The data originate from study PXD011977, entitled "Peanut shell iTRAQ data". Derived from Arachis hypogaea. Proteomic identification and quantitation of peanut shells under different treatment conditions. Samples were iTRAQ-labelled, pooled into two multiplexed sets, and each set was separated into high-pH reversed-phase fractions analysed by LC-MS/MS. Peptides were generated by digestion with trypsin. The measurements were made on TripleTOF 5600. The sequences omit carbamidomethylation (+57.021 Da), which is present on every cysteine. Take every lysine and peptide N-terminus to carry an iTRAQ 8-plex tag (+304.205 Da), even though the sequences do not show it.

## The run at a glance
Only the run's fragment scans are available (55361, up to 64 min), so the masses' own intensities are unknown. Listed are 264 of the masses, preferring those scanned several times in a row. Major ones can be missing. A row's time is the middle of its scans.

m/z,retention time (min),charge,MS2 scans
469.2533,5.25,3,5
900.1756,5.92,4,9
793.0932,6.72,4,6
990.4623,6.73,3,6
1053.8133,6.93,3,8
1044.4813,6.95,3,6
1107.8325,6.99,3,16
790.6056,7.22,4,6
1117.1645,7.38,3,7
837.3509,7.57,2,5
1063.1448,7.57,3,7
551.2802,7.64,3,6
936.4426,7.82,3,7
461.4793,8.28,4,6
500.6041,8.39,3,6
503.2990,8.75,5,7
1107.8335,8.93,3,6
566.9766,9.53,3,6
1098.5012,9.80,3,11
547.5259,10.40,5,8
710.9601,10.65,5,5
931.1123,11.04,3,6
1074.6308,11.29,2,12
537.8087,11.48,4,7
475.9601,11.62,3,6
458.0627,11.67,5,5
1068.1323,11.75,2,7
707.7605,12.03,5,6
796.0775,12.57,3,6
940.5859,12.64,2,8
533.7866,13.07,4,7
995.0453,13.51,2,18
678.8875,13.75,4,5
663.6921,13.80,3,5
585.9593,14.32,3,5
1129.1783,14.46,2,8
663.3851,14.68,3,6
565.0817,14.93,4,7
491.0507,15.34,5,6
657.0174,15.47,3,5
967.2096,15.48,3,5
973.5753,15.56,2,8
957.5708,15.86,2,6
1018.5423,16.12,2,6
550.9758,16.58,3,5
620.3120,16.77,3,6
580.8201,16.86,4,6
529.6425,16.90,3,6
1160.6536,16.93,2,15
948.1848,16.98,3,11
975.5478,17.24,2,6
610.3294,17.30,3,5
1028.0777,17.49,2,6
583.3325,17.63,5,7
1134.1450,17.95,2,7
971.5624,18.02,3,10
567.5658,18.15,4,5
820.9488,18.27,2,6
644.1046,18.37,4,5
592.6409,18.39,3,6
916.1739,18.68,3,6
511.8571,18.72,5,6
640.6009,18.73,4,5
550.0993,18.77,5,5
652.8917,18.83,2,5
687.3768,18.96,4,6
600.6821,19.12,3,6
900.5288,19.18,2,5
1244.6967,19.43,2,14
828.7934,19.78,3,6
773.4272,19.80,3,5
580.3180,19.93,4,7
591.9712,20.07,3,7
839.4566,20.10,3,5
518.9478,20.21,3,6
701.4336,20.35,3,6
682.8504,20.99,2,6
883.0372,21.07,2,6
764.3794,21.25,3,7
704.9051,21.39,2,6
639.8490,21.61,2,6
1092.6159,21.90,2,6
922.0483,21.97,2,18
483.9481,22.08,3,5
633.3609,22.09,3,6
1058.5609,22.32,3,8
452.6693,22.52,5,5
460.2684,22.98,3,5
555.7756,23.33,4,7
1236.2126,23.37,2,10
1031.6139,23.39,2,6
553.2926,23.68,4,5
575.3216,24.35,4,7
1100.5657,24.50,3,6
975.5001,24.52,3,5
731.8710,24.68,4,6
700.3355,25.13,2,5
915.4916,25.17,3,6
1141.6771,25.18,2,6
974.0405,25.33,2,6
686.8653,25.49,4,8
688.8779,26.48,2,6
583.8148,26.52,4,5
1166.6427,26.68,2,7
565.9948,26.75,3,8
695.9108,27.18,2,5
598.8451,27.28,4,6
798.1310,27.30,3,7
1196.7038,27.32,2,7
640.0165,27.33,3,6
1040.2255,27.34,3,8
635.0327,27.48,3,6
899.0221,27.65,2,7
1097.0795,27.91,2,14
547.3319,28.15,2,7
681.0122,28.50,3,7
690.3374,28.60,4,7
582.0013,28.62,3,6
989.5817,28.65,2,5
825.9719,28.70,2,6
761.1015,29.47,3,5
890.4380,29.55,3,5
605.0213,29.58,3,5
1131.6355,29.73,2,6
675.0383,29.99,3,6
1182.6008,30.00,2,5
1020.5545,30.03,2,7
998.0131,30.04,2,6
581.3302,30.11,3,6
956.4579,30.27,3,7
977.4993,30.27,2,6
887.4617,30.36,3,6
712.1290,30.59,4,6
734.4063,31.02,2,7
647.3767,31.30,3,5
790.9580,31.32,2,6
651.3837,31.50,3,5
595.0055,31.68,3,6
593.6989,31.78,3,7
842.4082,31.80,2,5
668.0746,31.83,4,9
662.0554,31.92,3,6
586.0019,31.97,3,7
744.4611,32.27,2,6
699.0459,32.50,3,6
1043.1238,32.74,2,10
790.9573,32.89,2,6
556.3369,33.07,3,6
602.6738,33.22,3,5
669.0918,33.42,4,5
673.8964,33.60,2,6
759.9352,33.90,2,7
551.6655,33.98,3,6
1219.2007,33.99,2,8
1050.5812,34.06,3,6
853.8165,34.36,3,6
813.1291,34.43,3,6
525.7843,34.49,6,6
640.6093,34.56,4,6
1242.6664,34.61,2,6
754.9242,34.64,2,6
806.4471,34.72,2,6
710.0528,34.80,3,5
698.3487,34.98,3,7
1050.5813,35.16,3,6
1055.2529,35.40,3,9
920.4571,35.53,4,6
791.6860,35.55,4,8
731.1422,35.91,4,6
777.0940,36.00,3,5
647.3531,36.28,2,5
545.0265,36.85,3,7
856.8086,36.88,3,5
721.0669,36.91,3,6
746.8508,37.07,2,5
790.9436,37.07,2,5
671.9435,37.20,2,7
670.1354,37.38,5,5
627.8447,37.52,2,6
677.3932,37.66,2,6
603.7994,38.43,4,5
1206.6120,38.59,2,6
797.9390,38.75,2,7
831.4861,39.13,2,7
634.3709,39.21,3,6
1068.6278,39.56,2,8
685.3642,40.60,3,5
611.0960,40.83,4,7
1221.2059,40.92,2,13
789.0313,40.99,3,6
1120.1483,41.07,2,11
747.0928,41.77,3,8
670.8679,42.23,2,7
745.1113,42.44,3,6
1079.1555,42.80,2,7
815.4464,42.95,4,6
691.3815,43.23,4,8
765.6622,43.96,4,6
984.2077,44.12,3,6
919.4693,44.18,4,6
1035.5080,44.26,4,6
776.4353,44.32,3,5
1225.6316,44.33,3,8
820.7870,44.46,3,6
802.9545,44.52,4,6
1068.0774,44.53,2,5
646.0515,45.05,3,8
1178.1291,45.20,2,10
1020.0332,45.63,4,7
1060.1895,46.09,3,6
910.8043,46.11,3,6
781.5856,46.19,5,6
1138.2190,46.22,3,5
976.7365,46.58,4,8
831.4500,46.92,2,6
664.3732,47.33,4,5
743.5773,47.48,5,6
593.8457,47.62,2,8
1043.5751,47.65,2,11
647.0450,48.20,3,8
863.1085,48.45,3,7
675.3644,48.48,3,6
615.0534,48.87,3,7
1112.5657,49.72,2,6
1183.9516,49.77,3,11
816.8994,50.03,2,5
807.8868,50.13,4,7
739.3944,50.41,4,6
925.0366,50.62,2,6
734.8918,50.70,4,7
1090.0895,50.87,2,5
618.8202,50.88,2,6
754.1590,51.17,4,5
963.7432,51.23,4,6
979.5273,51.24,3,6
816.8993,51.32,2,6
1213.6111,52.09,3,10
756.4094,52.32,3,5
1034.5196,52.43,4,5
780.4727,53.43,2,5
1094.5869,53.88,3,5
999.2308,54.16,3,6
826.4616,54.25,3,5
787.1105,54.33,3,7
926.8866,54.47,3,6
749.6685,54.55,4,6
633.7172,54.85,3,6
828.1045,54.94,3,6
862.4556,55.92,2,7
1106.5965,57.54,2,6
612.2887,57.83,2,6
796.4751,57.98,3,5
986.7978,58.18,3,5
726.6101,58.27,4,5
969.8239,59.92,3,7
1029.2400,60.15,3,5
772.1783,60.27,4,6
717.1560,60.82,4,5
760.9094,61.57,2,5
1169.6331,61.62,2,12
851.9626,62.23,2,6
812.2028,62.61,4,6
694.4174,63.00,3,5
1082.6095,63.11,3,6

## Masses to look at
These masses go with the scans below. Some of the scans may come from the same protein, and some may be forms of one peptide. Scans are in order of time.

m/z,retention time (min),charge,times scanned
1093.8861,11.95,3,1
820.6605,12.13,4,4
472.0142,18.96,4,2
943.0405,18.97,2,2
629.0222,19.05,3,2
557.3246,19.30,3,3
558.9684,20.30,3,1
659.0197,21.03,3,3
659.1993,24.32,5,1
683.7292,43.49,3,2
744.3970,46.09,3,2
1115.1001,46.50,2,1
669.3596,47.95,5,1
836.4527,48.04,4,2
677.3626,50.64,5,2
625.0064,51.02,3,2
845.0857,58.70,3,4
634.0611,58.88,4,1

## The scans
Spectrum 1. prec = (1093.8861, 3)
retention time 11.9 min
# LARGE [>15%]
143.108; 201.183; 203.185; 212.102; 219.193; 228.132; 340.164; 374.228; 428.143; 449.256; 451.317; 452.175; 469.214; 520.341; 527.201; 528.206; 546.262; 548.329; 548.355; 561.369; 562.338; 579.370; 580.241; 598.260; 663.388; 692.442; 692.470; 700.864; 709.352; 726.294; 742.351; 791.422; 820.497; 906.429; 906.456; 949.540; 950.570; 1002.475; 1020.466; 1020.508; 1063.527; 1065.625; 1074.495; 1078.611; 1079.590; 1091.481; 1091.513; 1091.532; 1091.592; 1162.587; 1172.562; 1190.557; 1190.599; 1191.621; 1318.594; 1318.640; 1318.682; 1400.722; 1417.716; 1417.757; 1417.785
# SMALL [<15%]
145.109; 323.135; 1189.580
Explained peaks:
340.164 internal-QPN
451.317 y1+
520.341 a3+
548.329 b3+
561.369 y2-H2O+
579.370 y2+
692.470 y3+
700.864 y9-NH3++
791.422 b5+
906.456 b6+
1002.475 b7-H2O+
1020.508 b7+
1074.495 b8-NH3+
1078.611 y6+
1091.532 b8+
1172.562 b9-H2O+
1190.599 b9+
1318.640 b10+
1400.722 b11-NH3+
1417.716 b11+
1417.757 y9+
Leading candidate: SGVNEDNAVQVDDSQPNQEEQLQK
Reliability: 99%

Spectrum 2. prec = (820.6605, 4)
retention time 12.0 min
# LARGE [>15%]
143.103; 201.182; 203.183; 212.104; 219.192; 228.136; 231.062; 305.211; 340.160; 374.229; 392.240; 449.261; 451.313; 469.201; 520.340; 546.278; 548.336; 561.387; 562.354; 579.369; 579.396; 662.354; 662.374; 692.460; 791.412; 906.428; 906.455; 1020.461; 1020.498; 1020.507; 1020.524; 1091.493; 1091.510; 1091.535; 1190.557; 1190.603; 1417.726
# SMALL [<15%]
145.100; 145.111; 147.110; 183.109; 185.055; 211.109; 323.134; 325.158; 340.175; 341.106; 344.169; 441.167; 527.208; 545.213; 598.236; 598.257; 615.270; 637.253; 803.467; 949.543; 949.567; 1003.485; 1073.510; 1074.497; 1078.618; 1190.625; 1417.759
Same neutral mass as scan 1, at another charge and at about the same time. Shared peaks include that scan's b8+, b9+, b11+, y1+, y2+, y3+, y6+ and y9+.
Explained peaks:
212.104 internal-PN
228.136 internal-VQ
231.062 internal-DD
305.211 intact tag
340.160 internal-QPN
392.240 b1+
449.261 b2+
451.313 y1+
469.201 internal-PNQE
520.340 a3+
548.336 b3+
562.354 y2-NH3+
579.369 y2+
662.374 b4+
692.460 y3+
791.412 b5+
906.455 b6+
949.567 y5+
1020.498 b7+
1073.510 b8-H2O+
1074.497 b8-NH3+
1078.618 y6+
1091.535 b8+
1190.603 b9+
1417.726 b11+
1417.759 y9+
Leading candidate: SGVNEDNAVQVDDSQPNQEEQLQK
Reliability: 99%

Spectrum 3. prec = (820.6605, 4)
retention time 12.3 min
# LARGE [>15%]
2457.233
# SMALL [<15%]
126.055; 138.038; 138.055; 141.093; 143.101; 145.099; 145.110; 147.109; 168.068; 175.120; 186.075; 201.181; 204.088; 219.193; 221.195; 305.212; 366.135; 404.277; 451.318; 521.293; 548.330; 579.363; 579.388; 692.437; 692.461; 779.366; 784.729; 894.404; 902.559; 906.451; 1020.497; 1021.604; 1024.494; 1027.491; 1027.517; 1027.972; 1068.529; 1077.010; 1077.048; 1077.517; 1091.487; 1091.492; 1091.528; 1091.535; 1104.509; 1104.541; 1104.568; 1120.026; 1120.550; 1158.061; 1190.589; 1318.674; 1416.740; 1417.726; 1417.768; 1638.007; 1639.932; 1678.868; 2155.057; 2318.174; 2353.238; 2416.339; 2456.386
Same precursor as scan 2 and at about the same time. Shared peaks include that scan's b6+, b7+, b8+, b9+, b11+, y1+, y3+ and y9+.
Explained peaks:
305.212 intact tag
451.318 y1+
548.330 b3+
579.388 y2+
692.461 y3+
906.451 b6+
1020.497 b7+
1091.528 b8+
1190.589 b9+
1318.674 b10+
1417.726 b11+
1417.768 y9+
Leading candidate: SGVNEDNAVQVDDSQPNQEEQLQK
Reliability: 90%

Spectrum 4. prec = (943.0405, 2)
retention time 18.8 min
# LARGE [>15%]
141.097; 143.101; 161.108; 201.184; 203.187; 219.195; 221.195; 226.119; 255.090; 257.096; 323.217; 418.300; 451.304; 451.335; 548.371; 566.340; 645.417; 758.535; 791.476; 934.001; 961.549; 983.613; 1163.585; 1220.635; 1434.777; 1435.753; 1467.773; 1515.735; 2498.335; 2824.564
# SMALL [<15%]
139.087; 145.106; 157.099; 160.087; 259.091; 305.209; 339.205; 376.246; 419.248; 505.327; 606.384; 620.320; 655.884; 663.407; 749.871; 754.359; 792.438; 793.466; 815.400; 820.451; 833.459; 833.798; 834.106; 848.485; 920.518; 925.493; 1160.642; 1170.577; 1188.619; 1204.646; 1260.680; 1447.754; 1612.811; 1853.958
Explained peaks:
418.300 b1+
505.327 b2+
566.340 y2+
606.384 b3+
663.407 b4+
793.466 y4+
848.485 b6+
961.549 b7+
1204.646 y8-H2O+
1434.777 b11+
1467.773 y11+
Leading candidate: LSTGQGLMQVDK
Reliability: 99%

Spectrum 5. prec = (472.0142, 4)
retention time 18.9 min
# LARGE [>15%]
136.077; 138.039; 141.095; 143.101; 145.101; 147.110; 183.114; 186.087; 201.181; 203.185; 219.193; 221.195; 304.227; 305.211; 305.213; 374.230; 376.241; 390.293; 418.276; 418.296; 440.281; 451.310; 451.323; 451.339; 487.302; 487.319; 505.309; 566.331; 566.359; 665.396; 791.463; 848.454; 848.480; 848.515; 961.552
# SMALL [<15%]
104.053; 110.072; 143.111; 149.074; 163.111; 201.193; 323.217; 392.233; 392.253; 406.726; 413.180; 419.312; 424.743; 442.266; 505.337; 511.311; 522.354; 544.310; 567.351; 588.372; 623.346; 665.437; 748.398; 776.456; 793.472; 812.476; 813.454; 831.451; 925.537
Same neutral mass as scan 4, at another charge and at about the same time. Recurring here: scan 4's b1+, b2+, b6+, b7+ and y4+.
Explained peaks:
104.053 imm. M
305.213 intact tag
418.296 b1+
451.323 y1+
487.319 b2-H2O+
505.337 b2+
588.372 b3-H2O+
776.456 y4-NH3+
791.463 b5+
793.472 y4+
831.451 b6-NH3+
848.480 b6+
961.552 b7+
Leading candidate: LSTGQGLMQVDK
Reliability: 99%

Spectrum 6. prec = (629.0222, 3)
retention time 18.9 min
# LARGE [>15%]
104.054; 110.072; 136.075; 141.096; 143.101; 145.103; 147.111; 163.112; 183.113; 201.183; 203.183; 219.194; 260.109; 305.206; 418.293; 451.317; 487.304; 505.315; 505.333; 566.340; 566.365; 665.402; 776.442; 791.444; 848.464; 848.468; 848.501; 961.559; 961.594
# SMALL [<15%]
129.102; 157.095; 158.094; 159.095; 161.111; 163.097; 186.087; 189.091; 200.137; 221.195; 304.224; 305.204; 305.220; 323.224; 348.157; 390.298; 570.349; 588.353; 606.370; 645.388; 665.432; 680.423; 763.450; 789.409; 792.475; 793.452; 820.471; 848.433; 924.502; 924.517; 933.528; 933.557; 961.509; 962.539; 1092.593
Same neutral mass as scan 5, in a different charge state and at about the same time. Recurring here: scan 5's b1+, b2+, b6+, b7+ and y1+.
Explained peaks:
104.054 imm. M
390.298 a1+
418.293 b1+
451.317 y1+
487.304 b2-H2O+
505.333 b2+
566.340 y2+
588.353 b3-H2O+
606.370 b3+
645.388 b4-H2O+
665.402 y3+
763.450 a5+
776.442 y4-NH3+
791.444 b5+
793.452 y4+
820.471 a6+
848.468 b6+
924.517 y5+
933.557 a7+
961.559 b7+
1092.593 b8+
Leading candidate: LSTGQGLMQVDK
Reliability: 99%

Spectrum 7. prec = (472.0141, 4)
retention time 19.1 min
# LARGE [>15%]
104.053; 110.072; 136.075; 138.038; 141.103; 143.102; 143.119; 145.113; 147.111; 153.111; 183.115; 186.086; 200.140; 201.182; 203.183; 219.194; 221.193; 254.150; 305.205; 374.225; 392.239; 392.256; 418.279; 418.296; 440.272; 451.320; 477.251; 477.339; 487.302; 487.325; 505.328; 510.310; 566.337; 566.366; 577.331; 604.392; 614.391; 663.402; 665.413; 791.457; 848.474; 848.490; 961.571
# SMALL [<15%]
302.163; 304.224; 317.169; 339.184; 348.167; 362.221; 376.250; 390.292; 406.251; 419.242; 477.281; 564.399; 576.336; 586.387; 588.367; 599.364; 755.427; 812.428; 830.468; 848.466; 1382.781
Same precursor as scan 5 and at about the same time. Recurring here: that scan's b1+, b2+, b5+, b6+, b7+ and y1+.
Explained peaks:
104.053 imm. M
418.296 b1+
451.320 y1+
477.339 a2+
487.325 b2-H2O+
505.328 b2+
566.337 y2+
588.367 b3-H2O+
663.402 b4+
665.413 y3+
791.457 b5+
830.468 b6-H2O+
848.474 b6+
961.571 b7+
Leading candidate: LSTGQGLMQVDK
Reliability: 99%

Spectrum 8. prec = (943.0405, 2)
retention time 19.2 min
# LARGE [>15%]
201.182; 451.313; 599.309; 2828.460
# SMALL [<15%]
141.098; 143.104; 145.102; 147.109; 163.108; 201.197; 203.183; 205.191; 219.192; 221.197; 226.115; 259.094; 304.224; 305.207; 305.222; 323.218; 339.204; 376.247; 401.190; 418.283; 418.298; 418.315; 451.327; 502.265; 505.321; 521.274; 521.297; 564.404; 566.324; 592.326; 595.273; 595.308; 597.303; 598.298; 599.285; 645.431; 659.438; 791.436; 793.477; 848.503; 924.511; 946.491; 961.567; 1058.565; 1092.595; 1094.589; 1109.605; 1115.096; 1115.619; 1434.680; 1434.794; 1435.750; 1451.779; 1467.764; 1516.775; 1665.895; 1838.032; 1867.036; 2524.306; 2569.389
The same precursor as scan 4 and at about the same time. The peaks in common include scan 4's b1+, b2+, b7+, y4+ and y11+.
Explained peaks:
418.298 b1+
451.313 y1+
505.321 b2+
793.477 y4+
924.511 y5+
961.567 b7+
1092.595 b8+
1467.764 y11+
Leading candidate: LSTGQGLMQVDK
Reliability: 90%

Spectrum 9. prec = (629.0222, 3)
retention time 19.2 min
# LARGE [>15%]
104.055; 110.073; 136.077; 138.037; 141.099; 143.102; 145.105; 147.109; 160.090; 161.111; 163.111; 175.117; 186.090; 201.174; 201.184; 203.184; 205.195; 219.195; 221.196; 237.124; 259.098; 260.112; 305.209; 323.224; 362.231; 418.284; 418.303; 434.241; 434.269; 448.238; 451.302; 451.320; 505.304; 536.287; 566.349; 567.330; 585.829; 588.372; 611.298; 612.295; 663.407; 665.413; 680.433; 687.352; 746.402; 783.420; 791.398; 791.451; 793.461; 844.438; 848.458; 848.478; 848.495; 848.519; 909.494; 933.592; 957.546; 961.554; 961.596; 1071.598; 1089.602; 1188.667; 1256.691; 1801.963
The same precursor as scan 6 and at about the same time. Recurring here: that scan's b1+, b5+, b6+, b7+, y1+, y2+, y3+ and y4+.
Explained peaks:
104.055 imm. M
418.303 b1+
451.320 y1+
566.349 y2+
588.372 b3-H2O+
663.407 b4+
665.413 y3+
791.451 b5+
793.461 y4+
848.478 b6+
961.554 b7+
Leading candidate: LSTGQGLMQVDK
Reliability: 99%

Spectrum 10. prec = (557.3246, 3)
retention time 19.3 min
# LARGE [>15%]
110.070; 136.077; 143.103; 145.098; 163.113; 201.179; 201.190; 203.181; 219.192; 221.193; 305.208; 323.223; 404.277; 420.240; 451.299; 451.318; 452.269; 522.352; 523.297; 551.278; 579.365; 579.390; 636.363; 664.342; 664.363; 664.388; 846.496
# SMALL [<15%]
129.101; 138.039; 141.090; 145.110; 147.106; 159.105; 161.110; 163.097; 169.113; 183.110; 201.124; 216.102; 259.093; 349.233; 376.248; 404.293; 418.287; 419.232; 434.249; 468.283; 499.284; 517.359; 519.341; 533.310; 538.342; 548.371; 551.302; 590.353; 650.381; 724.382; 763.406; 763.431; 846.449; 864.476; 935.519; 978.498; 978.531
Explained peaks:
420.240 b1+
451.318 y1+
522.352 y2+
551.278 b2+
636.363 a3+
664.363 b3+
763.431 b4+
864.476 b5+
978.531 b6+
Leading candidate: DMIVTNLGAK
Reliability: 99%

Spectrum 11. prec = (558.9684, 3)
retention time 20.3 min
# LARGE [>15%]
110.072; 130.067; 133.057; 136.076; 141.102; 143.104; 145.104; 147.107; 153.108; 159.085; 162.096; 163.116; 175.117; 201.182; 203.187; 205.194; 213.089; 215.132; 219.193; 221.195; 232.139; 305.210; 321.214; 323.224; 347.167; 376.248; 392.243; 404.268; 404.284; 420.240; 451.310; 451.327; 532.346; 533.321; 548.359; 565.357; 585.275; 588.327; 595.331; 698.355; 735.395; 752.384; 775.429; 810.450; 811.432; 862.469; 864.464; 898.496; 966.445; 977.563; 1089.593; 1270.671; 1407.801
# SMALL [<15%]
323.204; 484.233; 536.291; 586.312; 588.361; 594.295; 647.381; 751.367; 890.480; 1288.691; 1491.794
Explained peaks:
110.072 imm. H
136.076 imm. Y
175.117 y1+
232.139 y2+
305.210 intact tag
347.167 y3+
376.248 b1+
484.233 y4+
585.275 y5+
588.327 b3+
698.355 y6+
811.432 y7+
864.464 b5+
977.563 b6+
Leading candidate: APDYLLLTHN[+0.9840]GR
Reliability: 99%

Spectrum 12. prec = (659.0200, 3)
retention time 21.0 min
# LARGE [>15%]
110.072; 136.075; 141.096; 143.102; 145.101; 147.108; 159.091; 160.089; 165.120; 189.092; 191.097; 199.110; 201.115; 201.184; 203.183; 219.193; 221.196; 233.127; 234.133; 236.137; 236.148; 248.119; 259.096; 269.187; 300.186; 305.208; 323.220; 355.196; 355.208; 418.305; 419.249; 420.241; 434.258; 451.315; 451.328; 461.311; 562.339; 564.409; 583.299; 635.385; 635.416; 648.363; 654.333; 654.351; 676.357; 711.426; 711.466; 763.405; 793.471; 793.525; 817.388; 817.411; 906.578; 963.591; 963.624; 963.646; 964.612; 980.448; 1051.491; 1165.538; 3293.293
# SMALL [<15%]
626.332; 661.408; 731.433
Explained peaks:
136.075 imm. Y
305.208 intact tag
420.241 b1+
451.315 y1+
583.299 b2+
626.332 a3+
654.333 b3+
711.426 y3+
793.471 y4-NH3+
817.411 b4+
980.448 b5+
1051.491 b6+
1165.538 b7+
Leading candidate: DYAYYANVPYK
Reliability: 99%

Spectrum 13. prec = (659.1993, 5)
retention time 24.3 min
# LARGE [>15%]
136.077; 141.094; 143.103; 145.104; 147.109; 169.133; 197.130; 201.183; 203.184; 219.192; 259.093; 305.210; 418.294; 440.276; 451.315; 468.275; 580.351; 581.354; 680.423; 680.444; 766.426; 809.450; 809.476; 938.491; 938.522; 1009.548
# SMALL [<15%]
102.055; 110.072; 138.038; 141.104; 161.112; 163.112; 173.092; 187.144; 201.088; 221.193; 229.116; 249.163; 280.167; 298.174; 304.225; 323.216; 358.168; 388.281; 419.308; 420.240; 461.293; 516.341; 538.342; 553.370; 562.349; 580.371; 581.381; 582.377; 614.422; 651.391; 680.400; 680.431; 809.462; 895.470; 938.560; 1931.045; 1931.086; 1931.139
Explained peaks:
305.210 intact tag
418.294 b1+
451.315 y1+
538.342 y2+
1931.086 y15+
Leading candidate: IPVTITKPVAVTNRPPQVSFSK
Reliability: 60%
Alternatives: anything else (40%)

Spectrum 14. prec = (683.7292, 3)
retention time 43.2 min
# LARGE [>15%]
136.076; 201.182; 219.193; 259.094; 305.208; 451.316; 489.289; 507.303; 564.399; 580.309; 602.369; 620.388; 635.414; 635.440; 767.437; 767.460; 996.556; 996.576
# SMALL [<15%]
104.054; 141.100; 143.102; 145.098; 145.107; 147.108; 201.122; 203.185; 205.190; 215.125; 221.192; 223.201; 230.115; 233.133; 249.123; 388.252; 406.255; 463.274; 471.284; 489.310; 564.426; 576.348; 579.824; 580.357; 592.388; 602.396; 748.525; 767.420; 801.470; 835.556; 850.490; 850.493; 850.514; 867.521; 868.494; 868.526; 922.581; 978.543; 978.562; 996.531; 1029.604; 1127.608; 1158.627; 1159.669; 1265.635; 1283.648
Explained peaks:
104.054 imm. M
201.122 internal-SL
249.123 internal-FT
406.255 b1+
451.316 y1+
489.289 b2-H2O+
507.303 b2+
564.399 y2+
592.388 a3+
620.388 b3+
635.440 y3+
748.525 y4+
767.460 b4+
835.556 y5+
850.493 b5-H2O+
868.494 b5+
922.581 y6+
978.562 b6-H2O+
996.576 b6+
1127.608 b7+
1283.648 b9-H2O+
Leading candidate: TTIFTQMSSLAIK
Reliability: 99%

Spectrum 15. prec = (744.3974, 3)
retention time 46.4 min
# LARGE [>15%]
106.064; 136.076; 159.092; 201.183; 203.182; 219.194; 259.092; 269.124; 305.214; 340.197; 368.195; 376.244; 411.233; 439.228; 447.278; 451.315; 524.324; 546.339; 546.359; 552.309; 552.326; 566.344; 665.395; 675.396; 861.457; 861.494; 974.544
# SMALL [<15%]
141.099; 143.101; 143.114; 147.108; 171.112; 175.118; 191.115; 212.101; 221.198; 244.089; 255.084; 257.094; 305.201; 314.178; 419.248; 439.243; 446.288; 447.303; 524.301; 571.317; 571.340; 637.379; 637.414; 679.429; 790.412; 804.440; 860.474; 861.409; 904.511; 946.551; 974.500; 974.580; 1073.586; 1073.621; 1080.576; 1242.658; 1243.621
Explained peaks: no ion series assigned
Leading candidate: unassigned

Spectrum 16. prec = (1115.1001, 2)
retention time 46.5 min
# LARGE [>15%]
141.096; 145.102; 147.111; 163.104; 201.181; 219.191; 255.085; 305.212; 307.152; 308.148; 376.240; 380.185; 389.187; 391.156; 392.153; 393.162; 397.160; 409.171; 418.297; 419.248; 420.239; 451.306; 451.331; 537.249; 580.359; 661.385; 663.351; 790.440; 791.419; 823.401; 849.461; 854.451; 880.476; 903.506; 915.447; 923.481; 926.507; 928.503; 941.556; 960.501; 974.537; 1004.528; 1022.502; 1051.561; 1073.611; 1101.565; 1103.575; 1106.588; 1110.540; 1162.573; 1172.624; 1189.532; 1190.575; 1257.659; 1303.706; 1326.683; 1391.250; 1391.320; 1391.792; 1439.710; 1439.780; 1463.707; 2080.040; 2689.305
Explained peaks:
305.212 intact tag
419.248 b1+
580.359 y2+
661.385 b3+
790.440 b4+
903.506 b5+
974.537 b6+
1103.575 b7+
1106.588 precursor-NH3++
1172.624 b8-H2O+
1303.706 b9+
1326.683 y8+
1463.707 b10+
Leading candidate: NIEELAESLCWEK
Reliability: 99%

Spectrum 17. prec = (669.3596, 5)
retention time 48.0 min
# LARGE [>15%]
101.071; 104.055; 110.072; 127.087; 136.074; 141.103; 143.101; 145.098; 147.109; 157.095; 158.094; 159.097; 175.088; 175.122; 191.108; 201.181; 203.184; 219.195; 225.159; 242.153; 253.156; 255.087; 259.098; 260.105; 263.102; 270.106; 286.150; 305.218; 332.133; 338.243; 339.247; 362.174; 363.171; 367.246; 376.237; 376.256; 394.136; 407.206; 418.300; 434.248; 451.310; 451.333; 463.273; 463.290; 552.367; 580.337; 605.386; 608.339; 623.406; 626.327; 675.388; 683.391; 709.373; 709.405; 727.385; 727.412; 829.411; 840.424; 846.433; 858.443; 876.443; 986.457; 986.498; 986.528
Explained peaks:
101.071 imm. Q
104.055 imm. M
110.072 imm. H
136.074 imm. Y
362.174 internal-FDV
376.256 b1+
451.310 y1+
463.273 b2+
552.367 y2+
605.386 y3-H2O+
608.339 b3-H2O+
623.406 y3+
709.373 b4-H2O+
727.385 b4+
840.424 b5-H2O+
858.443 b5+
986.498 b6+
Leading candidate: ASYTMQLAMFDVVPQHIQNQLATK
Reliability: 90%

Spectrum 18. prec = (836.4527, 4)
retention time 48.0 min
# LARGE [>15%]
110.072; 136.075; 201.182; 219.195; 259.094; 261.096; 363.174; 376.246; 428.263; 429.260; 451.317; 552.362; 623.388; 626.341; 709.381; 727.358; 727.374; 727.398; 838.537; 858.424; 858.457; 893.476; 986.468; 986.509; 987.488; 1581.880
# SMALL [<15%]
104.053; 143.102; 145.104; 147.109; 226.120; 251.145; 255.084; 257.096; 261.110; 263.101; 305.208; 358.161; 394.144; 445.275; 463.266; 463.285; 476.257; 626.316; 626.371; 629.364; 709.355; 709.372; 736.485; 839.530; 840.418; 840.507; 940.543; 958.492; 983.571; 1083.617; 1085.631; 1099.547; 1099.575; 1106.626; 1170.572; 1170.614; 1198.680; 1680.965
The same neutral mass as scan 17, at another charge and at about the same time. The peaks in common include that scan's b1+, b2+, b4+, b5+, b6+, y1+ and y2+.
Explained peaks:
104.053 imm. M
110.072 imm. H
136.075 imm. Y
363.174 internal-PQH
376.246 b1+
394.144 internal-MFD
445.275 b2-H2O+
451.317 y1+
463.285 b2+
476.257 internal-PQHI
552.362 y2+
626.341 b3+
709.381 b4-H2O+
727.398 b4+
736.485 y4+
840.418 b5-H2O+
858.424 b5+
958.492 a6+
986.509 b6+
1099.575 b7+
1106.626 y7+
1170.614 b8+
1581.880 y11+
1680.965 y12+
Leading candidate: ASYTMQLAMFDVVPQHIQNQLATK
Reliability: 99%

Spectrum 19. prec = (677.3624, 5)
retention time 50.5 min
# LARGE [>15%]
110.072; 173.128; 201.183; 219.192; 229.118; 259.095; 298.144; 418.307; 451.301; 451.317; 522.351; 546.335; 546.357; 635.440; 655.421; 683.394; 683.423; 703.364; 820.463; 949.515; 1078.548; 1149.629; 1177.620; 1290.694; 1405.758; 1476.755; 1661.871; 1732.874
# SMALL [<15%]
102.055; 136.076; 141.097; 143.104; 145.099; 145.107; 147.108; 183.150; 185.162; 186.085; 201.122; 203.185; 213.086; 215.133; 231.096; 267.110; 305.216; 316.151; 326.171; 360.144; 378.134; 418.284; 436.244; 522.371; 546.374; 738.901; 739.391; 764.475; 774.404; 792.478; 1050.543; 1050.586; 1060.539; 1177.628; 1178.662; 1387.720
Explained peaks:
102.055 imm. E
110.072 imm. H
173.128 internal-SI-CO
186.085 internal-AN
201.122 internal-SI
213.086 internal-ET-H2O
229.118 internal-EV
231.096 internal-ET
316.151 internal-IDS
451.317 y1+
522.351 y2+
546.357 b2+
635.440 y3+
655.421 a3+
683.423 b3+
703.364 b9++
738.901 b10++
764.475 y4+
774.404 b11++
792.478 a4+
820.463 b4+
949.515 b5+
1060.539 b6-H2O+
1078.548 b6+
1149.629 a7+
1177.628 b7+
1290.694 b8+
1387.720 b9-H2O+
1405.758 b9+
1476.755 b10+
1661.871 b12+
1732.874 b13+
Leading candidate: LQHHEEVIDAANAVIDSIETEELAK
Reliability: 99%

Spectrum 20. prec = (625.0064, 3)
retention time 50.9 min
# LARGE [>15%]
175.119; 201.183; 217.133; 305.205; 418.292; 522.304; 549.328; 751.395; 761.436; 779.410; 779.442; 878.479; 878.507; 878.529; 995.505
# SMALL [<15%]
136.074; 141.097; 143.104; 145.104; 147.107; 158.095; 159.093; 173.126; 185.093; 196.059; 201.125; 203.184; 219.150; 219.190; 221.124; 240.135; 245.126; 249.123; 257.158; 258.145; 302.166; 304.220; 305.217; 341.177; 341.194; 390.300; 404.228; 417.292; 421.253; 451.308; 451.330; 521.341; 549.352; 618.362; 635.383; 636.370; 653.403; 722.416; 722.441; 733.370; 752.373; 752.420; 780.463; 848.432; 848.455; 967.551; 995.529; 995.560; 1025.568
Explained peaks:
158.095 y1-NH3+
175.119 y1+
217.133 internal-PF-CO
240.135 internal-GSL-H2O
245.126 internal-PF
249.123 internal-TF
257.158 y2-NH3+
258.145 internal-GSL
390.300 a1+
404.228 y3-NH3+
418.292 b1+
421.253 y3+
521.341 a2+
522.304 y4+
549.328 b2+
618.362 b3-H2O+
635.383 y5+
636.370 b3+
722.416 y6+
751.395 b4+
761.436 y7-H2O+
779.442 y7+
848.455 b5+
878.507 y8+
995.505 b6+
1025.568 y9+
Leading candidate: IMSDPFVGSLTFVR
Reliability: 99%

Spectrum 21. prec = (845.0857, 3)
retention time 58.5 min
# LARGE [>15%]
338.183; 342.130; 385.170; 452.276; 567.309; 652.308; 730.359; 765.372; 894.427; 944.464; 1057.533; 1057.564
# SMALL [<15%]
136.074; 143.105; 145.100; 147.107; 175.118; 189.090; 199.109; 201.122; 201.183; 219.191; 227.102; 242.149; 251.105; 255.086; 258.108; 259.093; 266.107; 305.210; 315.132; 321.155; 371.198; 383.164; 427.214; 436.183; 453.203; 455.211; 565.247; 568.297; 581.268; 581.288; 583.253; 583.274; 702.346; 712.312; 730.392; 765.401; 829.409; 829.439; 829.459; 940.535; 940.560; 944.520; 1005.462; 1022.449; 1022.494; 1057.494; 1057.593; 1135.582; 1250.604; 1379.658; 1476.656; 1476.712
Explained peaks:
136.074 imm. Y
175.118 y1+
199.109 internal-PE-CO
227.102 internal-PE
242.149 internal-LQ
258.108 internal-QE
315.132 internal-AQD
321.155 y2-NH3+
338.183 y2+
342.130 internal-PED
436.183 y3-NH3+
452.276 b1+
453.203 y3+
455.211 internal-DIPE
567.309 b2+
568.297 y9++
581.268 y4+
583.274 internal-PEDLQ
652.308 y5+
712.312 internal-PEDLQE
730.359 b3+
765.401 y6+
829.439 b4+
894.427 y7+
944.464 b5+
1005.462 y8-NH3+
1022.494 y8+
1057.564 b6+
1135.582 y9+
1250.604 y10+
1379.658 y11+
1476.712 y12+
Leading candidate: FDYVDIPEDLQELAQDYR
Reliability: 99%

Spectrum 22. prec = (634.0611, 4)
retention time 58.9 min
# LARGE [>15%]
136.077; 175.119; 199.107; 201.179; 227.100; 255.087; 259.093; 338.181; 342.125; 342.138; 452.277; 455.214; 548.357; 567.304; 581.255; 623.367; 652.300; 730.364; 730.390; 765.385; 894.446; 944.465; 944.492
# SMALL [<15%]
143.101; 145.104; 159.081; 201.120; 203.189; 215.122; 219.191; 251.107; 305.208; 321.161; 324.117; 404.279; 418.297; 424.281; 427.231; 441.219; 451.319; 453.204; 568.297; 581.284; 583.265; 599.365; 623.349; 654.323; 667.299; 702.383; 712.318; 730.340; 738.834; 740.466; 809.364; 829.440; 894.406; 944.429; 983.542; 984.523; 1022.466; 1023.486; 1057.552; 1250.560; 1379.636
Same neutral mass as scan 21, at another charge and at about the same time. The peaks in common include scan 21's y2+, y3+, y4+, y5+, y6+, y7+, y9++ and y11+.
Explained peaks:
136.077 imm. Y
175.119 y1+
199.107 internal-PE-CO
227.100 internal-PE
321.161 y2-NH3+
324.117 internal-PED-H2O
338.181 y2+
342.125 internal-PED
424.281 a1+
452.277 b1+
453.204 y3+
455.214 internal-DIPE
567.304 b2+
568.297 y9++
581.255 y4+
583.265 internal-PEDLQ
652.300 y5+
702.383 a3+
730.340 y12-NH3++
730.364 b3+
738.834 y12++
765.385 y6+
829.440 b4+
894.446 y7+
944.465 b5+
1022.466 y8+
1057.552 b6+
1379.636 y11+
Leading candidate: FDYVDIPEDLQELAQDYR
Reliability: 99%

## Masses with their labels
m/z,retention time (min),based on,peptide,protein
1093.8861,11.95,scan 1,SGVNEDNAVQVDDSQPNQEEQLQK,histone acetyltransferase (A0A445DQM7)
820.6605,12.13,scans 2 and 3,SGVNEDNAVQVDDSQPNQEEQLQK,histone acetyltransferase (A0A445DQM7)
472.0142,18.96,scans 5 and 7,LSTGQGLMQVDK,Tripeptidyl-peptidase 2 (A0A445BG52)
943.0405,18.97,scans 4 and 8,LSTGQGLMQVDK,Tripeptidyl-peptidase 2 (A0A445BG52)
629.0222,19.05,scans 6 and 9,LSTGQGLMQVDK,Tripeptidyl-peptidase 2 (A0A445BG52)
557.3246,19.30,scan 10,DMIVTNLGAK,"Elongation factor G, chloroplastic (A0A445ASQ8)"
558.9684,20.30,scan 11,APDYLLLTHN[+0.9840]GR,Tripeptidyl-peptidase 2 (A0A445BG52)
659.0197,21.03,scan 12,DYAYYANVPYK,Methyltransferase (A0A445ARP6)
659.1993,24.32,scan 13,IPVTITKPVAVTNRPPQVSFSK (uncertain),"Tripeptidyl-peptidase 2 (A0A445BG52), if the peptide is right"
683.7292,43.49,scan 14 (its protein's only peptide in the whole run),TTIFTQMSSLAIK,Aminotransferase class I/classII large domain-containing protein (A0A445BT26) (rests on one peptide)
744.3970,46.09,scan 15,no label,-
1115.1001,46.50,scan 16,NIEELAESLCWEK,Methyltransferase (A0A445ARP6)
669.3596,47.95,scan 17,ASYTMQLAMFDVVPQHIQNQLATK,"Elongation factor G, chloroplastic (A0A445ASQ8)"
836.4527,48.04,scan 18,ASYTMQLAMFDVVPQHIQNQLATK,"Elongation factor G, chloroplastic (A0A445ASQ8)"
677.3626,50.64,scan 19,LQHHEEVIDAANAVIDSIETEELAK,Tripeptidyl-peptidase 2 (A0A445BG52)
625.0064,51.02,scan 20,IMSDPFVGSLTFVR,"Elongation factor G, chloroplastic (A0A445ASQ8)"
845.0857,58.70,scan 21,FDYVDIPEDLQELAQDYR,"Elongation factor G, chloroplastic (A0A445ASQ8)"
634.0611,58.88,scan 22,FDYVDIPEDLQELAQDYR,"Elongation factor G, chloroplastic (A0A445ASQ8)"

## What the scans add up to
- Scans 4, 5, 6, 7, 8, 9, 11 and 19: 3 peptides of Tripeptidyl-peptidase 2 (Ahy_A09g042494, A0A445BG52). These scans cover residues 610-621, 705-716 and 1213-1237 of its 1391 residues. Scan 13 may belong here too.
- Scans 10, 17, 18, 20, 21 and 22: 4 peptides of Elongation factor G, chloroplastic (Ahy_B01g053859, A0A445ASQ8). These scans cover residues 233-242, 279-296, 401-414 and 752-775 of its 781 residues.
- Scans 12 and 16: 2 peptides of Methyltransferase (Ahy_B01g053374, A0A445ARP6). These scans cover residues 165-175 and 351-363 of its 632 residues.